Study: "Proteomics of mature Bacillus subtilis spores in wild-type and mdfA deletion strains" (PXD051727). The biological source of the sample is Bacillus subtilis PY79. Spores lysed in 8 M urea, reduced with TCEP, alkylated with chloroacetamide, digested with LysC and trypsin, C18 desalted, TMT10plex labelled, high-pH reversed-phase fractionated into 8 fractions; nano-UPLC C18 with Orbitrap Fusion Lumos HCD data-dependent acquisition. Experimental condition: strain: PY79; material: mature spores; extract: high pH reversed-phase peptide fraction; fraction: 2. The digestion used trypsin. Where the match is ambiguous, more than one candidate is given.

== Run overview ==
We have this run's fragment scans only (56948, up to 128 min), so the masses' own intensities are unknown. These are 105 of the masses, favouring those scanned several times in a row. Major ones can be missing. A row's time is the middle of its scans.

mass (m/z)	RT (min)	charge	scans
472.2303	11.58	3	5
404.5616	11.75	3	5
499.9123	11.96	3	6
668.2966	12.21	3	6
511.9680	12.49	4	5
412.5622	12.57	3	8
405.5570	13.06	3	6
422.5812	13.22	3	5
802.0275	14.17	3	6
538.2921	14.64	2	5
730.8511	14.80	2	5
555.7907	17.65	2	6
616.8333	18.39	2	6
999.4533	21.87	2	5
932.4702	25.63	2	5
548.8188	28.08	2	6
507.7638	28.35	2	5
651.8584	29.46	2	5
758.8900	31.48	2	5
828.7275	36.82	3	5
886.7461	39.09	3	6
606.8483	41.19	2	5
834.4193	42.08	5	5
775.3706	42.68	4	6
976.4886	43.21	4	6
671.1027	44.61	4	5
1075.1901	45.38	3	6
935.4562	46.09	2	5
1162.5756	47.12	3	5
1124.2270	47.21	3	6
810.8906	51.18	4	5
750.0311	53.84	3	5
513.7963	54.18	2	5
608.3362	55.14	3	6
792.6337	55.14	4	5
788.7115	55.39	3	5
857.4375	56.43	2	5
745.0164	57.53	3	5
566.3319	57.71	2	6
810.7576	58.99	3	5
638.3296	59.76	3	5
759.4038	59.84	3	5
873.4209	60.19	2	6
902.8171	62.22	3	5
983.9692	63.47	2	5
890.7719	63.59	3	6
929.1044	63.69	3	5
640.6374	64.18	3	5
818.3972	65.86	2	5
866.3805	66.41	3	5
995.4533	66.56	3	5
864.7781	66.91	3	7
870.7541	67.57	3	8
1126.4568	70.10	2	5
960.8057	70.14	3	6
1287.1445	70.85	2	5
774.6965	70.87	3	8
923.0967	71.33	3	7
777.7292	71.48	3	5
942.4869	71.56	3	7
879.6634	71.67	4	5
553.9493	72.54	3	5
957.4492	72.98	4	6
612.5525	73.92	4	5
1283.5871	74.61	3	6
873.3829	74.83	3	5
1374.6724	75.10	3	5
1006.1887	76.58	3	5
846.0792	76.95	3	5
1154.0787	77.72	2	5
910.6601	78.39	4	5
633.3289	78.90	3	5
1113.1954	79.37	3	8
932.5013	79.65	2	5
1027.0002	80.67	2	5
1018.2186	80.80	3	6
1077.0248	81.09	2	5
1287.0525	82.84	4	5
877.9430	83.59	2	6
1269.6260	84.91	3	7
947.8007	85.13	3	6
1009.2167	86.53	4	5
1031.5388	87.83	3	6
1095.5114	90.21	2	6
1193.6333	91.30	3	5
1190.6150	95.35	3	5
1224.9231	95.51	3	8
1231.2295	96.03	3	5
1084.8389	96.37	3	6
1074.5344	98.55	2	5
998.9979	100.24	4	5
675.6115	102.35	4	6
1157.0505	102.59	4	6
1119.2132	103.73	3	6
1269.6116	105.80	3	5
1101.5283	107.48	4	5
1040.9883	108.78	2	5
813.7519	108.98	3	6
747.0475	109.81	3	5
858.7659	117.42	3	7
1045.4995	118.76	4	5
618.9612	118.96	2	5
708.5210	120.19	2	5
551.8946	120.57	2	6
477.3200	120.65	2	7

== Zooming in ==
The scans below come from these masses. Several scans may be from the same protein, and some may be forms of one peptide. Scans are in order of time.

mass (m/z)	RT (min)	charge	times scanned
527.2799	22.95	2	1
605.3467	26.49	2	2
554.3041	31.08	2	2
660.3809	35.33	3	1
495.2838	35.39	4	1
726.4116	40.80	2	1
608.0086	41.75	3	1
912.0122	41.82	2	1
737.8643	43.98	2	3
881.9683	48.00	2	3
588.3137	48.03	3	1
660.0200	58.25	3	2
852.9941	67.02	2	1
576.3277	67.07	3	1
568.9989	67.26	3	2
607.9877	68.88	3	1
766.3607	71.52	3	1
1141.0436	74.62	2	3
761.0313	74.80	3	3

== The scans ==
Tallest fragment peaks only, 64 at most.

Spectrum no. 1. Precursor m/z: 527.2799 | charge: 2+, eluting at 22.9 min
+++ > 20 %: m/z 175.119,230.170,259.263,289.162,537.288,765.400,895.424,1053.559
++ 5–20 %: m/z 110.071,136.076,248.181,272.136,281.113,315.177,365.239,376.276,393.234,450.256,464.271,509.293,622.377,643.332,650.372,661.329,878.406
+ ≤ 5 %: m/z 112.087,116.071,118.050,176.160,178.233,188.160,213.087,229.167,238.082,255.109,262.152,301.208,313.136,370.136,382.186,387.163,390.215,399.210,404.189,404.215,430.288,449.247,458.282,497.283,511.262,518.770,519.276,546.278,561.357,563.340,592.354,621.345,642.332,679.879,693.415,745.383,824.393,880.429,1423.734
Explained peaks: 175.119 = y1 +R, 289.162 = y2 +N, 404.189 = y3 +D, 661.329 = y6 +GSI, 393.234 = b1 +[+229.1629]-Y, 450.256 = b2 +G, 537.288 = b3 +S, 650.372 = b4 +I, 765.400 = b5 +D, 272.136 = y2-NH3, 387.163 = y3-NH3, 519.276 = b3-H2O, 365.239 = a1, 509.293 = a3, 622.377 = a4, 518.770 = precursor-NH3++, 1053.559 = precursor, 112.087 = imm(R-NH3), 136.076 = imm(Y), 230.170 = cleaved tag
Proposed peptide: [+229.1629]-YGSIDNR 99%
Source protein: Uncharacterized zinc protease YmfH (ymfH, O31766)

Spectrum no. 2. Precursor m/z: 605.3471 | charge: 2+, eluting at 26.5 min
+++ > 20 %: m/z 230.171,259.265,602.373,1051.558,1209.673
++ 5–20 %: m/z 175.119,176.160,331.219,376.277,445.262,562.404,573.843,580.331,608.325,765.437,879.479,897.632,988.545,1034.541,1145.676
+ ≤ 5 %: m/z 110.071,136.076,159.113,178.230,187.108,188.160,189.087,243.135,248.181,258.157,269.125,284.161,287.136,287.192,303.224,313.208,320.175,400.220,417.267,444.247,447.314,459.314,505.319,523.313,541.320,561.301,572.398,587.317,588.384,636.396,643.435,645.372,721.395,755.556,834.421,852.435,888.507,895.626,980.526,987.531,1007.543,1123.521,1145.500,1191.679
Explained peaks: 175.119 = y1 +R, 879.479 = y7, 331.219 = b1 +[+229.1629]-T, 445.262 = b2 +N, 608.325 = b3 +Y, 303.224 = a1, 417.267 = a2, 580.331 = a3, 136.076 = imm(Y), 230.171 = cleaved tag
Proposed peptide: [+229.1629]-TNYNLSLR 30%
Source protein: Beta-N-acetylglucosaminidase (lytD, P39848), if the peptide is right

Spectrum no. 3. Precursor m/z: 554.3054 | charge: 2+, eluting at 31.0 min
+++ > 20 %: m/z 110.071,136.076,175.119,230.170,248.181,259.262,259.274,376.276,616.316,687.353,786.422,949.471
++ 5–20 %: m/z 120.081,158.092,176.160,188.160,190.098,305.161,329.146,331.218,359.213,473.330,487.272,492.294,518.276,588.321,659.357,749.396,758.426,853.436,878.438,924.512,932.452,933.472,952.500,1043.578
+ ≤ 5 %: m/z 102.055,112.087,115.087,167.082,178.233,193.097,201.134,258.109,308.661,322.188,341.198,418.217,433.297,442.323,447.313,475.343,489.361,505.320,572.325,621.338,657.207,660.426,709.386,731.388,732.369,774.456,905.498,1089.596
Explained peaks: 175.119 = y1 +R, 322.188 = y2 +F, 492.294 = y4 +AV, 621.338 = y5 +E, 749.396 = y6 +Q, 359.213 = b1 +[+229.1629]-E, 487.272 = b2 +Q, 616.316 = b3 +E, 687.353 = b4 +A, 786.422 = b5 +V, 158.092 = y1-NH3, 305.161 = y2-NH3, 731.388 = y6-H2O, 732.369 = y6-NH3, 331.218 = a1, 588.321 = a3, 659.357 = a4, 758.426 = a5, 329.146 = internal QEA, 102.055 = imm(E), 112.087 = imm(R-NH3), 120.081 = imm(F), 230.170 = cleaved tag
Proposed peptide: [+229.1629]-EQEAVFR 99%
Source protein: Uncharacterized zinc protease YmfH (ymfH, O31766)

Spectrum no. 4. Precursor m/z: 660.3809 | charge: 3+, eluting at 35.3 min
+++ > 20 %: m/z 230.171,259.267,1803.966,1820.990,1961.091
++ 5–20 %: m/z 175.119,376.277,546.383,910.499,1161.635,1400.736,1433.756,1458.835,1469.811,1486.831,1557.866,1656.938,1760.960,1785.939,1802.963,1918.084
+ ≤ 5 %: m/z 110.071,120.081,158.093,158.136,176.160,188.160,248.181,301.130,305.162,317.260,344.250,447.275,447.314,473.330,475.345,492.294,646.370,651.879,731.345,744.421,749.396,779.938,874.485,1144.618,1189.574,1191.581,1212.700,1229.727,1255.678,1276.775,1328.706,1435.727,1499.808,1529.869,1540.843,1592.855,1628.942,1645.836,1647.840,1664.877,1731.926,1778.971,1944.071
Explained peaks: 175.119 = y1 +R, 492.294 = y4 +AVF, 749.396 = y6 +QE, 1592.855 = y11, 1229.727 = b6, 1486.831 = b8 +QE, 1557.866 = b9 +A, 1656.938 = b10 +V, 158.093 = y1-NH3, 305.162 = y2-NH3, 1212.700 = b6-NH3, 1469.811 = b8-NH3, 1540.843 = b9-NH3, 1458.835 = a8, 1529.869 = a9, 1628.942 = a10, 120.081 = imm(F), 230.171 = cleaved tag
Proposed peptide: [+229.1629]-REEVK[+229.1629]EQEAVFR via the M+1 peak 98%
Source protein: Uncharacterized zinc protease YmfH (ymfH, O31766)

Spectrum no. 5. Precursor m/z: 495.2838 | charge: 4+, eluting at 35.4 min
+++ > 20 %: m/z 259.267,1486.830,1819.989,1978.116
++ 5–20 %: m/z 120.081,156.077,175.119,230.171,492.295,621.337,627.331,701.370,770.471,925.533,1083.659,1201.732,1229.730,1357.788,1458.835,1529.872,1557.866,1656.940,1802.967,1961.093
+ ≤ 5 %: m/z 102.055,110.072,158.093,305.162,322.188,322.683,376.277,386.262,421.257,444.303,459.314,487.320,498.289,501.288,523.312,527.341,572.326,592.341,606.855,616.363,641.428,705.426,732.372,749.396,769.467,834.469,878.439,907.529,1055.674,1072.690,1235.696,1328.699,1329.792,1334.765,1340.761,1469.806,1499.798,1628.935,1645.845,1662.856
Against scan 3, this peptide measures about 870.51 Da heavier. The peaks in common include that scan's y1, y2, y4, y5 and y6. Moved by the same mass: that scan's b1 to 1229.730 (b6 here), b2 to 1357.788 (b7 here), b3 to 1486.830 (b8 here), b4 to 1557.866 (b9 here), b5 to 1656.940 (b10 here).
Explained peaks: 175.119 = y1 +R, 322.188 = y2 +F, 421.257 = y3 +V, 492.295 = y4 +A, 621.337 = y5 +E, 749.396 = y6 +Q, 878.439 = y7 +E, 1235.696 = y8 +K[+229.1629], 1334.765 = y9 +V, 322.683 = b3++ +[+229.1629]-REE, 1229.730 = b6 +VK[+229.1629]E, 1357.788 = b7 +Q, 1486.830 = b8 +E, 1557.866 = b9 +A, 1656.940 = b10 +V, 158.093 = y1-NH3, 305.162 = y2-NH3, 732.372 = y6-NH3, 498.289 = b2-NH3, 627.331 = b3-NH3, 1083.659 = b5-NH3, 606.855 = b6-NH3++, 1340.761 = b7-NH3, 1469.806 = b8-NH3, 487.320 = a2, 616.363 = a3, 1201.732 = a6, 1329.792 = a7, 1458.835 = a8, 1529.872 = a9, 1628.935 = a10, 1978.116 = precursor, 102.055 = imm(E), 120.081 = imm(F), 230.171 = cleaved tag
Proposed peptide: [+229.1629]-REEVK[+229.1629]EQEAVFR 99%
Source protein: Uncharacterized zinc protease YmfH (ymfH, O31766)

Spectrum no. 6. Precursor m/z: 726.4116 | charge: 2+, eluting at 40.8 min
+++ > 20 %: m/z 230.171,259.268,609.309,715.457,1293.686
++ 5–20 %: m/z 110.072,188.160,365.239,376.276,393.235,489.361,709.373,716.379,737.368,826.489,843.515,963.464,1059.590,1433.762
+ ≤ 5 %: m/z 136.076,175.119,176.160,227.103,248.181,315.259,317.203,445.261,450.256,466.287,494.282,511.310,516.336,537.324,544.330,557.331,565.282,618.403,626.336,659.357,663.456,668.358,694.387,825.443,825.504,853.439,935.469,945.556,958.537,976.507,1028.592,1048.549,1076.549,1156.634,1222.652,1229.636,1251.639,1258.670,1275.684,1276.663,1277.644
Explained peaks: 376.276 = y1 +K[+229.1629], 489.361 = y2 +I, 618.403 = y3 +E, 715.457 = y4 +P, 843.515 = y5 +Q, 958.537 = y6 +D, 1059.590 = y7 +T, 393.235 = b1 +[+229.1629]-Y, 494.282 = b2 +T, 609.309 = b3 +D, 737.368 = b4 +Q, 963.464 = b6 +PE, 1076.549 = b7 +I, 825.504 = y5-H2O, 826.489 = y5-NH3, 365.239 = a1, 466.287 = a2, 709.373 = a4, 935.469 = a6, 1048.549 = a7, 136.076 = imm(Y), 230.171 = cleaved tag
Proposed peptide: [+229.1629]-YTDQPEIK[+229.1629] 99%
Source protein: Uncharacterized zinc protease YmfH (ymfH, O31766)

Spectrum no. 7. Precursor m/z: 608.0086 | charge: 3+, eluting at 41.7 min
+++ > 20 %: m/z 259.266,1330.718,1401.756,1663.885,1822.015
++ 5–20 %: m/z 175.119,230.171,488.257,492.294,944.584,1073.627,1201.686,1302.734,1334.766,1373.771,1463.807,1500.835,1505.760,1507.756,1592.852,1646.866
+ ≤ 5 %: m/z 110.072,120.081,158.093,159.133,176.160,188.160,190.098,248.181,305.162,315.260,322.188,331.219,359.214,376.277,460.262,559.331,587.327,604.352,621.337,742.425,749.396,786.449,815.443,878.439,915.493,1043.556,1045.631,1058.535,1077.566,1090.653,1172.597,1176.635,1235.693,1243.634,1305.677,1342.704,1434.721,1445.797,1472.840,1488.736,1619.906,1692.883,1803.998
Relative to scan 5, the neutral mass is about 156.10 Da lighter. Shared peaks include scan 5's y1, y2, y4, y5, y6, y7, y8 and y9. Shifted by that mass: that scan's b6 to 1073.627 (b5 here), b7 to 1201.686 (b6 here), b8 to 1330.718 (b7 here), b9 to 1401.756 (b8 here), b10 to 1500.835 (b9 here).
Explained peaks: 175.119 = y1 +R, 322.188 = y2 +F, 492.294 = y4 +AV, 621.337 = y5 +E, 749.396 = y6 +Q, 878.439 = y7 +E, 1235.693 = y8 +K[+229.1629], 1334.766 = y9 +V, 1463.807 = y10 +E, 359.214 = b1 +[+229.1629]-E, 488.257 = b2 +E, 587.327 = b3 +V, 944.584 = b4 +K[+229.1629], 1073.627 = b5 +E, 1201.686 = b6 +Q, 1330.718 = b7 +E, 1401.756 = b8 +A, 1500.835 = b9 +V, 158.093 = y1-NH3, 305.162 = y2-NH3, 1445.797 = y10-H2O, 815.443 = b10-H2O++, 331.219 = a1, 460.262 = a2, 559.331 = a3, 1045.631 = a5, 1302.734 = a7, 1373.771 = a8, 1472.840 = a9, 1822.015 = precursor, 120.081 = imm(F), 230.171 = cleaved tag
Proposed peptide: [+229.1629]-EEVK[+229.1629]EQEAVFR 99%
Source protein: Uncharacterized zinc protease YmfH (ymfH, O31766)

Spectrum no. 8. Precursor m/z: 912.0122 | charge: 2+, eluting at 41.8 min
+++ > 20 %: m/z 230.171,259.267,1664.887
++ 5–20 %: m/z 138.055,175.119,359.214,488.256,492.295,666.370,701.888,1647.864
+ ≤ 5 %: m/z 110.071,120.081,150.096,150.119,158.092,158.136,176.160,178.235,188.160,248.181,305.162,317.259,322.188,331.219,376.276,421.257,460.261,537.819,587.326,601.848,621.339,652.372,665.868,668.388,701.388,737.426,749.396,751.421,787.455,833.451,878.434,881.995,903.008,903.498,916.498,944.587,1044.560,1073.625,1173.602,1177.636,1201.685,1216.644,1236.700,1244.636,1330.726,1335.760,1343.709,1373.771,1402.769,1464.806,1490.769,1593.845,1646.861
Explained peaks: 175.119 = y1 +R, 322.188 = y2 +F, 421.257 = y3 +V, 492.295 = y4 +A, 621.339 = y5 +E, 749.396 = y6 +Q, 878.434 = y7 +E, 359.214 = b1 +[+229.1629]-E, 488.256 = b2 +E, 587.326 = b3 +V, 944.587 = b4 +K[+229.1629], 1073.625 = b5 +E, 1201.685 = b6 +Q, 1330.726 = b7 +E, 665.868 = b7++, 701.388 = b8++ +A, 158.092 = y1-NH3, 305.162 = y2-NH3, 331.219 = a1, 460.261 = a2, 120.081 = imm(F), 230.171 = cleaved tag, 666.370 = b7++ M+1, 701.888 = b8++ M+1
Proposed peptide: [+229.1629]-EEVK[+229.1629]EQEAVFR via the M+1 peak 99%
Source protein: Uncharacterized zinc protease YmfH (ymfH, O31766)

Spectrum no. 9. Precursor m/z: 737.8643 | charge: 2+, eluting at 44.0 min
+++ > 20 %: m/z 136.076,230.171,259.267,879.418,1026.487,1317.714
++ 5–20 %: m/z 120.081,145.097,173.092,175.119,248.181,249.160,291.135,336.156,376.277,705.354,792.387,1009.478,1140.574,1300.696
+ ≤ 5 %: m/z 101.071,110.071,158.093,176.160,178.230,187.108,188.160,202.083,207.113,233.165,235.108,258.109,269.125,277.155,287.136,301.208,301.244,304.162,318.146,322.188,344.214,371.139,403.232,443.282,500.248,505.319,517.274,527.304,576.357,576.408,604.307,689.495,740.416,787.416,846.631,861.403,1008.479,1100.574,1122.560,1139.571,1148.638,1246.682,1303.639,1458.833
Explained peaks: 175.119 = y1 +R, 304.162 = y2 +E, 403.232 = y3 +V, 517.274 = y4 +N, 604.307 = y5 +S, 705.354 = y6 +T, 792.387 = y7 +S, 879.418 = y8 +S, 1026.487 = y9 +F, 1139.571 = y10 +L, 173.092 = b2 +TA, 336.156 = b3 +Y, 158.093 = y1-NH3, 287.136 = y2-NH3, 500.248 = y4-NH3, 861.403 = y8-H2O, 1008.479 = y9-H2O, 318.146 = b3-H2O, 145.097 = a2, 202.083 = internal SN, 207.113 = internal AY-CO, 235.108 = internal AY, 249.160 = internal YL-CO, 277.155 = internal YL, 120.081 = imm(F), 136.076 = imm(Y)
Proposed peptide: TAYLFSSTSNVER 99%
Source protein: Uncharacterized zinc protease YmfH (ymfH, O31766)

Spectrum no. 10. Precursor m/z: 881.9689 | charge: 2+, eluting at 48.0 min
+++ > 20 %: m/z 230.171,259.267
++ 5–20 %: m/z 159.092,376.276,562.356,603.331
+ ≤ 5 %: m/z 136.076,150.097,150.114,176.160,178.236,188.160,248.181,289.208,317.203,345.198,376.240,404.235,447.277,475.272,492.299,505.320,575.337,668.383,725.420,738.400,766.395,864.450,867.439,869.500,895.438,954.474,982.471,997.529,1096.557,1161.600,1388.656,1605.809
Explained peaks: 376.276 = y1 +K[+229.1629], 505.320 = y2 +E, 668.383 = y3 +Y, 317.203 = b1 +[+229.1629]-S, 404.235 = b2 +S, 475.272 = b3 +A, 603.331 = b4 +Q, 766.395 = b5 +Y, 895.438 = b6 +E, 982.471 = b7 +S, 289.208 = a1, 376.240 = a2, 447.277 = a3, 575.337 = a4, 738.400 = a5, 867.439 = a6, 954.474 = a7, 136.076 = imm(Y), 230.171 = cleaved tag
Proposed peptide: [+229.1629]-SSAQYESLYEK[+229.1629] 99%
Source protein: Uncharacterized zinc protease YmfH (ymfH, O31766)

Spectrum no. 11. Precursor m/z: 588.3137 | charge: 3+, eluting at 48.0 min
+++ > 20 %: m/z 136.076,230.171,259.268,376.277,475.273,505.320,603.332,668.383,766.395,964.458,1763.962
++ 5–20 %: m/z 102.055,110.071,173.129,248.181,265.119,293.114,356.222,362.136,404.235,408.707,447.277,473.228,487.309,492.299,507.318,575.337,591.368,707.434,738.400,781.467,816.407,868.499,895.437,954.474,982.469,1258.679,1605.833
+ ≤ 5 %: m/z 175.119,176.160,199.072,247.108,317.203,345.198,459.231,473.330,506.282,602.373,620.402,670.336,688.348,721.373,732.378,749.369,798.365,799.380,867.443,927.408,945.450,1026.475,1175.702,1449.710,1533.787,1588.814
Same neutral mass as scan 10, at another charge and at about the same time. The peaks in common include scan 10's b3, b4, b5, b6, b7, y1, y2 and y3.
Explained peaks: 376.277 = y1 +K[+229.1629], 505.320 = y2 +E, 668.383 = y3 +Y, 781.467 = y4 +L, 868.499 = y5 +S, 317.203 = b1 +[+229.1629]-S, 404.235 = b2 +S, 475.273 = b3 +A, 603.332 = b4 +Q, 766.395 = b5 +Y, 895.437 = b6 +E, 982.469 = b7 +S, 487.309 = y2-H2O, 749.369 = b5-NH3, 964.458 = b7-H2O, 447.277 = a3, 575.337 = a4, 738.400 = a5, 867.443 = a6, 954.474 = a7, 265.119 = internal YE-CO, 293.114 = internal YE, 102.055 = imm(E), 136.076 = imm(Y), 230.171 = cleaved tag
Proposed peptide: [+229.1629]-SSAQYESLYEK[+229.1629] 99%
Source protein: Uncharacterized zinc protease YmfH (ymfH, O31766)
Apparently also in the isolation window: [+229.1629]-REEGDEISLMK[+229.1629] (3+, m/z 588.99): 507.318 = y2, 620.402 = y3, 707.434 = y4, 816.407 = b5, 945.450 = b6

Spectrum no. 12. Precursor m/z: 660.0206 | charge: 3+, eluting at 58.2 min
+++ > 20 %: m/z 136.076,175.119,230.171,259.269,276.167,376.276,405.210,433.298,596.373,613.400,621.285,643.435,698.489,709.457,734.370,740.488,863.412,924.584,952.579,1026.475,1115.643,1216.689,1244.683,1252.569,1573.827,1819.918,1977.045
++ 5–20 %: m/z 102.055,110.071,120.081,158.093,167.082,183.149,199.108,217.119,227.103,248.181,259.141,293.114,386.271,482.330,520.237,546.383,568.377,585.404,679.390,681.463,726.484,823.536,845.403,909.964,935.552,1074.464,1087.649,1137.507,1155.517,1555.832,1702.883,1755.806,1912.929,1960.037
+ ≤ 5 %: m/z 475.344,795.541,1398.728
Explained peaks: 175.119 = y1 +R, 276.167 = y2 +T, 405.210 = y3 +E, 520.237 = y4 +D, 621.285 = y5 +T, 734.370 = y6 +I, 863.412 = y7 +E, 1026.475 = y8 +Y, 1155.517 = y9 +E, 1252.569 = y10 +P, 386.271 = b1 +[+229.1629]-R, 613.400 = b3 +LN, 726.484 = b4 +L, 823.536 = b5 +P, 952.579 = b6 +E, 1115.643 = b7 +Y, 1244.683 = b8 +E, 679.390 = b9++ +I, 1702.883 = b12 +TDE, 158.093 = y1-NH3, 259.141 = y2-NH3, 845.403 = y7-H2O, 1137.507 = y9-H2O, 482.330 = b2-NH3, 596.373 = b3-NH3, 709.457 = b4-NH3, 935.552 = b6-NH3, 1555.832 = b11-H2O, 585.404 = a3, 698.489 = a4, 795.541 = a5, 924.584 = a6, 1087.649 = a7, 1216.689 = a8, 199.108 = internal PE-CO, 227.103 = internal PE, 293.114 = internal EY, 102.055 = imm(E), 136.076 = imm(Y), 230.171 = cleaved tag
Proposed peptide: [+229.1629]-RLNLPEYEITDETR 99%
Source protein: Chemotaxis protein CheW (cheW, P39802)

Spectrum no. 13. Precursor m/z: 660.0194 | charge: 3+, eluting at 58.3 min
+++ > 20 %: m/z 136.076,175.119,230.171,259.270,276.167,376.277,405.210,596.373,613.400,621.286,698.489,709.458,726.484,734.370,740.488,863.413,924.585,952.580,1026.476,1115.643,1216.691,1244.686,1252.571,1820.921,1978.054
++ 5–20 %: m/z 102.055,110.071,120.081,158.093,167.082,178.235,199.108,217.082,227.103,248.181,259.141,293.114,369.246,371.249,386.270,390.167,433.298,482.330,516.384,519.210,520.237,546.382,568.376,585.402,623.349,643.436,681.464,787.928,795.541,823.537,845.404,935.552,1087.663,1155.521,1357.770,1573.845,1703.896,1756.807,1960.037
The same precursor as scan 12 and at about the same time. Shared peaks include scan 12's y3, y4, y5, y6, y7, y8, y9 and y10.
Explained peaks: 175.119 = y1 +R, 276.167 = y2 +T, 405.210 = y3 +E, 520.237 = y4 +D, 621.286 = y5 +T, 734.370 = y6 +I, 863.413 = y7 +E, 1026.476 = y8 +Y, 1155.521 = y9 +E, 1252.571 = y10 +P, 386.270 = b1 +[+229.1629]-R, 613.400 = b3 +LN, 726.484 = b4 +L, 823.537 = b5 +P, 952.580 = b6 +E, 1115.643 = b7 +Y, 1244.686 = b8 +E, 1357.770 = b9 +I, 1573.845 = b11 +TD, 158.093 = y1-NH3, 259.141 = y2-NH3, 845.404 = y7-H2O, 482.330 = b2-NH3, 596.373 = b3-NH3, 709.458 = b4-NH3, 935.552 = b6-NH3, 585.402 = a3, 698.489 = a4, 795.541 = a5, 924.585 = a6, 1216.691 = a8, 1978.054 = precursor, 199.108 = internal PE-CO, 217.082 = internal TD, 227.103 = internal PE, 293.114 = internal EY, 390.167 = internal PEY, 519.210 = internal PEYE, 102.055 = imm(E), 136.076 = imm(Y), 230.171 = cleaved tag
Proposed peptide: [+229.1629]-RLNLPEYEITDETR 99%
Source protein: Chemotaxis protein CheW (cheW, P39802)

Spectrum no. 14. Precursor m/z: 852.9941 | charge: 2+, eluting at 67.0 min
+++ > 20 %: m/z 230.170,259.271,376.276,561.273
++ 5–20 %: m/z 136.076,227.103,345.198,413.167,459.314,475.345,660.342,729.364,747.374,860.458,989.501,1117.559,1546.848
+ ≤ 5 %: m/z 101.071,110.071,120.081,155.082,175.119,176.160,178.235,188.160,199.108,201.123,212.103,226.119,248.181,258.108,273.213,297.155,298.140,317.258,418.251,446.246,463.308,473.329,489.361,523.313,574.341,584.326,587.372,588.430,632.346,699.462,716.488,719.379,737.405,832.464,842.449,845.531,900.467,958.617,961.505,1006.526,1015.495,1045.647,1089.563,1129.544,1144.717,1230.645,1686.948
Explained peaks: 376.276 = y1 +K[+229.1629], 475.345 = y2 +V, 588.430 = y3 +I, 716.488 = y4 +Q, 845.531 = y5 +E, 958.617 = y6 +I, 1045.647 = y7 +S, 1144.717 = y8 +V, 345.198 = b1 +[+229.1629]-D, 446.246 = b2 +T, 561.273 = b3 +D, 660.342 = b4 +V, 747.374 = b5 +S, 860.458 = b6 +I, 989.501 = b7 +E, 1117.559 = b8 +Q, 1230.645 = b9 +I, 699.462 = y4-NH3, 729.364 = b5-H2O, 842.449 = b6-H2O, 418.251 = a2, 632.346 = a4, 719.379 = a5, 832.464 = a6, 961.505 = a7, 1089.563 = a8, 201.123 = internal SI, 258.108 = internal EQ, 101.071 = imm(Q), 230.170 = cleaved tag
Proposed peptide: [+229.1629]-DTDVSIEQIVK[+229.1629] 99%
Source protein: Chemotaxis protein CheW (cheW, P39802)

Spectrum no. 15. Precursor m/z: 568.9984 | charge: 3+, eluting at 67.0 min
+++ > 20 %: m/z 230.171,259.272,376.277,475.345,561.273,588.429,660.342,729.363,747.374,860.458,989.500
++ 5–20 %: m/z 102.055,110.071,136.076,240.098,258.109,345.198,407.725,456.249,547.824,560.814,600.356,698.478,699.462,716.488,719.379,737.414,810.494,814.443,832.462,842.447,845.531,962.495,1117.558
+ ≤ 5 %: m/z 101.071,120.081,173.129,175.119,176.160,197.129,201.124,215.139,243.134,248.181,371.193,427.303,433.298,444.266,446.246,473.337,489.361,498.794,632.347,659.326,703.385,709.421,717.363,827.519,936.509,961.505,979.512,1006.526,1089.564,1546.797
The same neutral mass as scan 14, at another charge and at about the same time. Recurring here: that scan's b6, b7, b8, y1, y2, y3, y4 and y5.
Explained peaks: 376.277 = y1 +K[+229.1629], 475.345 = y2 +V, 588.429 = y3 +I, 716.488 = y4 +Q, 845.531 = y5 +E, 345.198 = b1 +[+229.1629]-D, 446.246 = b2 +T, 561.273 = b3 +D, 660.342 = b4 +V, 747.374 = b5 +S, 860.458 = b6 +I, 989.500 = b7 +E, 1117.558 = b8 +Q, 698.478 = y4-H2O, 699.462 = y4-NH3, 827.519 = y5-H2O, 729.363 = b5-H2O, 842.447 = b6-H2O, 632.347 = a4, 719.379 = a5, 832.462 = a6, 961.505 = a7, 1089.564 = a8, 173.129 = internal SI-CO, 201.124 = internal SI, 215.139 = internal IE-CO, 240.098 = internal EQ-H2O, 243.134 = internal IE, 258.109 = internal EQ, 371.193 = internal IEQ, 101.071 = imm(Q), 102.055 = imm(E), 230.171 = cleaved tag
Proposed peptide: [+229.1629]-DTDVSIEQIVK[+229.1629] 99%
Source protein: Chemotaxis protein CheW (cheW, P39802)

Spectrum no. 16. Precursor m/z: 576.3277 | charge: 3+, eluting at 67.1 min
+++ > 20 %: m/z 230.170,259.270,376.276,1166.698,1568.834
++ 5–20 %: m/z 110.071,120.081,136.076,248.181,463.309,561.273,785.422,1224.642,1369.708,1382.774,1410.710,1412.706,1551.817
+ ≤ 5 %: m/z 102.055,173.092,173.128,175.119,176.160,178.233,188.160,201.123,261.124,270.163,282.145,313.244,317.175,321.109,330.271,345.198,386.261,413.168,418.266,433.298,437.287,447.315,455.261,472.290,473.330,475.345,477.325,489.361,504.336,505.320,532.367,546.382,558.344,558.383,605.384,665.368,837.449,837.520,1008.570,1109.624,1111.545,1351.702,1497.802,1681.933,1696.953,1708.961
Explained peaks: nothing assigned
Proposed peptide: no confident match

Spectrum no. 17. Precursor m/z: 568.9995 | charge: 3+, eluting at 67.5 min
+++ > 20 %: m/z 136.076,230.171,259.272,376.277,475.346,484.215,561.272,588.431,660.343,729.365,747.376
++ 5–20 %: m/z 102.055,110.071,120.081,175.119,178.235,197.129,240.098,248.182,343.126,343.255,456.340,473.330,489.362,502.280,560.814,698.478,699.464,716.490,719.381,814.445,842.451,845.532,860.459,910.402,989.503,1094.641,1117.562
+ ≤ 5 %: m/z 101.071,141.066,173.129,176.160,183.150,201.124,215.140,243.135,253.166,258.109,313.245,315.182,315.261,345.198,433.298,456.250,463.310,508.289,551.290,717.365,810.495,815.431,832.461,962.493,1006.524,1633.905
The same neutral mass as scan 14, in a different charge state and at about the same time. Recurring here: that scan's b6, b7, b8, y1, y2, y3, y4 and y5.
Explained peaks: 376.277 = y1 +K[+229.1629], 475.346 = y2 +V, 588.431 = y3 +I, 716.490 = y4 +Q, 845.532 = y5 +E, 345.198 = b1 +[+229.1629]-D, 561.272 = b3 +TD, 660.343 = b4 +V, 747.376 = b5 +S, 860.459 = b6 +I, 989.503 = b7 +E, 1117.562 = b8 +Q, 698.478 = y4-H2O, 699.464 = y4-NH3, 729.365 = b5-H2O, 842.451 = b6-H2O, 719.381 = a5, 832.461 = a6, 173.129 = internal SI-CO, 201.124 = internal SI, 215.140 = internal IE-CO, 240.098 = internal EQ-H2O, 243.135 = internal IE, 258.109 = internal EQ, 101.071 = imm(Q), 102.055 = imm(E), 230.171 = cleaved tag
Proposed peptide: [+229.1629]-DTDVSIEQIVK[+229.1629] 99%
Source protein: Chemotaxis protein CheW (cheW, P39802)

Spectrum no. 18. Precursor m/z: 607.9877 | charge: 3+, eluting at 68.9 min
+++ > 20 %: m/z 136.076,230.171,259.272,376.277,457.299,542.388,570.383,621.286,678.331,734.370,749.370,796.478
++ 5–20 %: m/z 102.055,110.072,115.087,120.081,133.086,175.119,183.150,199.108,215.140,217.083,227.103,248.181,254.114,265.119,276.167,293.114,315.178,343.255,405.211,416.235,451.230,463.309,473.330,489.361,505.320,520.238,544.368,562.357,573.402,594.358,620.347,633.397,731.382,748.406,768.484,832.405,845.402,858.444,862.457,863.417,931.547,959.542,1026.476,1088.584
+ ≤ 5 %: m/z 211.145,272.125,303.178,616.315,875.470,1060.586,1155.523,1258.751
Relative to scan 13, this peptide measures about 156.10 Da lighter. Recurring here: that scan's y2, y3, y4, y5, y6, y7, y8 and y9. Moved by the same mass: scan 13's b3 to 457.299 (b2 here), b4 to 570.383 (b3 here), b6 to 796.478 (b5 here), b7 to 959.542 (b6 here), b8 to 1088.584 (b7 here).
Explained peaks: 175.119 = y1 +R, 276.167 = y2 +T, 405.211 = y3 +E, 520.238 = y4 +D, 621.286 = y5 +T, 734.370 = y6 +I, 863.417 = y7 +E, 1026.476 = y8 +Y, 1155.523 = y9 +E, 343.255 = b1 +[+229.1629]-L, 457.299 = b2 +N, 570.383 = b3 +L, 796.478 = b5 +PE, 959.542 = b6 +Y, 1088.584 = b7 +E, 845.402 = y7-H2O, 542.388 = a3, 768.484 = a5, 931.547 = a6, 1060.586 = a7, 183.150 = internal LP-CO, 199.108 = internal PE-CO, 211.145 = internal LP, 215.140 = internal IT, 217.083 = internal TD, 227.103 = internal PE, 265.119 = internal EY-CO, 293.114 = internal EY, 102.055 = imm(E), 136.076 = imm(Y), 230.171 = cleaved tag
Proposed peptide: [+229.1629]-LNLPEYEITDETR 99%
Source protein: Chemotaxis protein CheW (cheW, P39802)
Apparently also in the isolation window: [+229.1629]-ADFDALPIQDEK[+229.1629] (3+, m/z 607.33): 376.277 = y1, 416.235 = b2, 505.320 = y2, 620.347 = y3, 678.331 = b4, 748.406 = y4, 749.370 = b5, 862.457 = b6

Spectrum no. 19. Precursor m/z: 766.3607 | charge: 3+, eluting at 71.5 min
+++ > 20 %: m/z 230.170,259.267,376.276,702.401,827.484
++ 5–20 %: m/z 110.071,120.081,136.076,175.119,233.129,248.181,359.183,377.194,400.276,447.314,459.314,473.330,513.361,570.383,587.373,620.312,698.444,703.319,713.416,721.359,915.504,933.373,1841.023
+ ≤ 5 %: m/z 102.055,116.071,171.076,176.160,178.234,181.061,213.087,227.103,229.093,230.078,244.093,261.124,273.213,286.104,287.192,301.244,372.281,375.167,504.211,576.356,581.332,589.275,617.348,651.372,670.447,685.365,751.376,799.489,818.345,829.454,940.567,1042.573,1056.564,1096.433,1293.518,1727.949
Explained peaks: 175.119 = y1 +R, 377.194 = y2 +W[+15.9949], 589.275 = y4 +PD, 703.319 = y5 +N, 818.345 = y6 +D, 933.373 = y7 +D, 1096.433 = y8 +Y, 287.192 = b1 +[+229.1629]-G, 400.276 = b2 +I, 513.361 = b3 +I, 570.383 = b4 +G, 698.444 = b5 +Q, 827.484 = b6 +E, 940.567 = b7 +I, 359.183 = y2-H2O, 1293.518 = y10-CH4SO, 372.281 = a2, 670.447 = a5, 799.489 = a6, 504.211 = internal EINM[+15.9949], 102.055 = imm(E), 136.076 = imm(Y), 230.170 = cleaved tag
Proposed peptide: [+229.1629]-GIIGQEINM[+15.9949]YDDNPDW[+15.9949]R 75%
Source protein: Uncharacterized zinc protease YmfH (ymfH, O31766), if the peptide is right

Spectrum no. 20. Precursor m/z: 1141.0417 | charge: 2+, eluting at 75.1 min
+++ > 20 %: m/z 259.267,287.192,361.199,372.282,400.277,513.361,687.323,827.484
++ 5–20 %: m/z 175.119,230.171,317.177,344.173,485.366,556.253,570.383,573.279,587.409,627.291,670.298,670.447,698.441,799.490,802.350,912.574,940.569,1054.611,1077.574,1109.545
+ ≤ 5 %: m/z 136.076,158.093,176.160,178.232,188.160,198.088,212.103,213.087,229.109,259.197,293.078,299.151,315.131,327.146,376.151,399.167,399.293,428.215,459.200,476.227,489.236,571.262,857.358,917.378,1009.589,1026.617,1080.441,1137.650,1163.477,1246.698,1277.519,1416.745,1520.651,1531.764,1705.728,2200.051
Explained peaks: 175.119 = y1 +R, 361.199 = y2 +W, 476.227 = y3 +D, 573.279 = y4 +P, 687.323 = y5 +N, 802.350 = y6 +D, 917.378 = y7 +D, 1080.441 = y8 +Y, 287.192 = b1 +[+229.1629]-G, 400.277 = b2 +I, 513.361 = b3 +I, 570.383 = b4 +G, 698.441 = b5 +Q, 827.484 = b6 +E, 940.569 = b7 +I, 1054.611 = b8 +N, 158.093 = y1-NH3, 344.173 = y2-NH3, 459.200 = y3-NH3, 556.253 = y4-NH3, 670.298 = y5-NH3, 1163.477 = y9-CH4SO, 1277.519 = y10-CH4SO, 1137.650 = b9-CH4SO, 259.197 = a1, 372.282 = a2, 485.366 = a3, 670.447 = a5, 799.490 = a6, 912.574 = a7, 1026.617 = a8, 212.103 = internal NP, 213.087 = internal PD, 315.131 = internal GQE, 399.167 = internal PDW, 428.215 = internal IGQE, 136.076 = imm(Y), 230.171 = cleaved tag
Proposed peptide: [+229.1629]-GIIGQEINM[+15.9949]YDDNPDWR 99%
Source protein: Uncharacterized zinc protease YmfH (ymfH, O31766)

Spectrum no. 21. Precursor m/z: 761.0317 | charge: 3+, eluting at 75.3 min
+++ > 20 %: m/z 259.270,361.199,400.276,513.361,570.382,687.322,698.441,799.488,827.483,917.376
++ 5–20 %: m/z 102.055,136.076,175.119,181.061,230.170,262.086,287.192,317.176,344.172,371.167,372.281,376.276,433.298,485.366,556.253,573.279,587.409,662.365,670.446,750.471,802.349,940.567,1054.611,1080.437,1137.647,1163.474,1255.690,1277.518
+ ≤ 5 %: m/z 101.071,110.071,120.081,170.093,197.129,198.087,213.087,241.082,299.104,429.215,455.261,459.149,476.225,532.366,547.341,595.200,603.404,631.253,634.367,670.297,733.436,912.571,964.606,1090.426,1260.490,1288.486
The same neutral mass as scan 20, at another charge and at about the same time. Shared peaks include scan 20's y1, y2, y3, y4, y5, y6, y7 and y8.
Explained peaks: 175.119 = y1 +R, 361.199 = y2 +W, 476.225 = y3 +D, 573.279 = y4 +P, 687.322 = y5 +N, 802.349 = y6 +D, 917.376 = y7 +D, 1080.437 = y8 +Y, 287.192 = b1 +[+229.1629]-G, 400.276 = b2 +I, 513.361 = b3 +I, 570.382 = b4 +G, 698.441 = b5 +Q, 827.483 = b6 +E, 940.567 = b7 +I, 1054.611 = b8 +N, 344.172 = y2-NH3, 556.253 = y4-NH3, 670.297 = y5-NH3, 1163.474 = y9-CH4SO, 1277.518 = y10-CH4SO, 1137.647 = b9-CH4SO, 372.281 = a2, 485.366 = a3, 670.446 = a5, 799.488 = a6, 912.571 = a7, 213.087 = internal PD, 262.086 = internal NM[+15.9949], 101.071 = imm(Q), 102.055 = imm(E), 136.076 = imm(Y), 230.170 = cleaved tag
Proposed peptide: [+229.1629]-GIIGQEINM[+15.9949]YDDNPDWR 99%
Source protein: Uncharacterized zinc protease YmfH (ymfH, O31766)

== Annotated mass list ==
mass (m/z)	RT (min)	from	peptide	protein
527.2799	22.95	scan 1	[+229.1629]-YGSIDNR	ymfH
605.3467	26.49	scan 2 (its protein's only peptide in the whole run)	[+229.1629]-TNYNLSLR (only a guess)	lytD, if the peptide is right (rests on one peptide)
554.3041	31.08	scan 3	[+229.1629]-EQEAVFR	ymfH
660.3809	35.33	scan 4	[+229.1629]-REEVK[+229.1629]EQEAVFR via the M+1 peak	ymfH
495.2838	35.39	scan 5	[+229.1629]-REEVK[+229.1629]EQEAVFR	ymfH
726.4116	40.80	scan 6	[+229.1629]-YTDQPEIK[+229.1629]	ymfH
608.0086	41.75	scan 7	[+229.1629]-EEVK[+229.1629]EQEAVFR	ymfH
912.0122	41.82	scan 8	[+229.1629]-EEVK[+229.1629]EQEAVFR via the M+1 peak	ymfH
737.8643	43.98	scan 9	TAYLFSSTSNVER	ymfH
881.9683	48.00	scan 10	[+229.1629]-SSAQYESLYEK[+229.1629]	ymfH
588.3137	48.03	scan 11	[+229.1629]-SSAQYESLYEK[+229.1629]	ymfH
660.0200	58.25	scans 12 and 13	[+229.1629]-RLNLPEYEITDETR	cheW
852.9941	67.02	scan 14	[+229.1629]-DTDVSIEQIVK[+229.1629]	cheW
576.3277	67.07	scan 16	no label	-
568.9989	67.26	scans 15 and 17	[+229.1629]-DTDVSIEQIVK[+229.1629]	cheW
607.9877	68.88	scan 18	[+229.1629]-LNLPEYEITDETR	cheW
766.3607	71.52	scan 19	[+229.1629]-GIIGQEINM[+15.9949]YDDNPDW[+15.9949]R (uncertain)	ymfH, if the peptide is right
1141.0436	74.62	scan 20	[+229.1629]-GIIGQEINM[+15.9949]YDDNPDWR	ymfH
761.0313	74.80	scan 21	[+229.1629]-GIIGQEINM[+15.9949]YDDNPDWR	ymfH

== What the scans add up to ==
- Scans 1, 3, 4, 5, 6, 7, 8, 9, 10, 11, 20 and 21: 8 peptides of Uncharacterized zinc protease YmfH (ymfH, O31766). These scans cover residues 44-50, 102-114, 138-154, 227-246 and 294-304 of its 428 residues. Scan 19 may belong here too.
- Scans 12, 13, 14, 15, 17 and 18: 3 peptides of Chemotaxis protein CheW (cheW, P39802). These scans cover residues 66-79 and 118-128 of its 156 residues.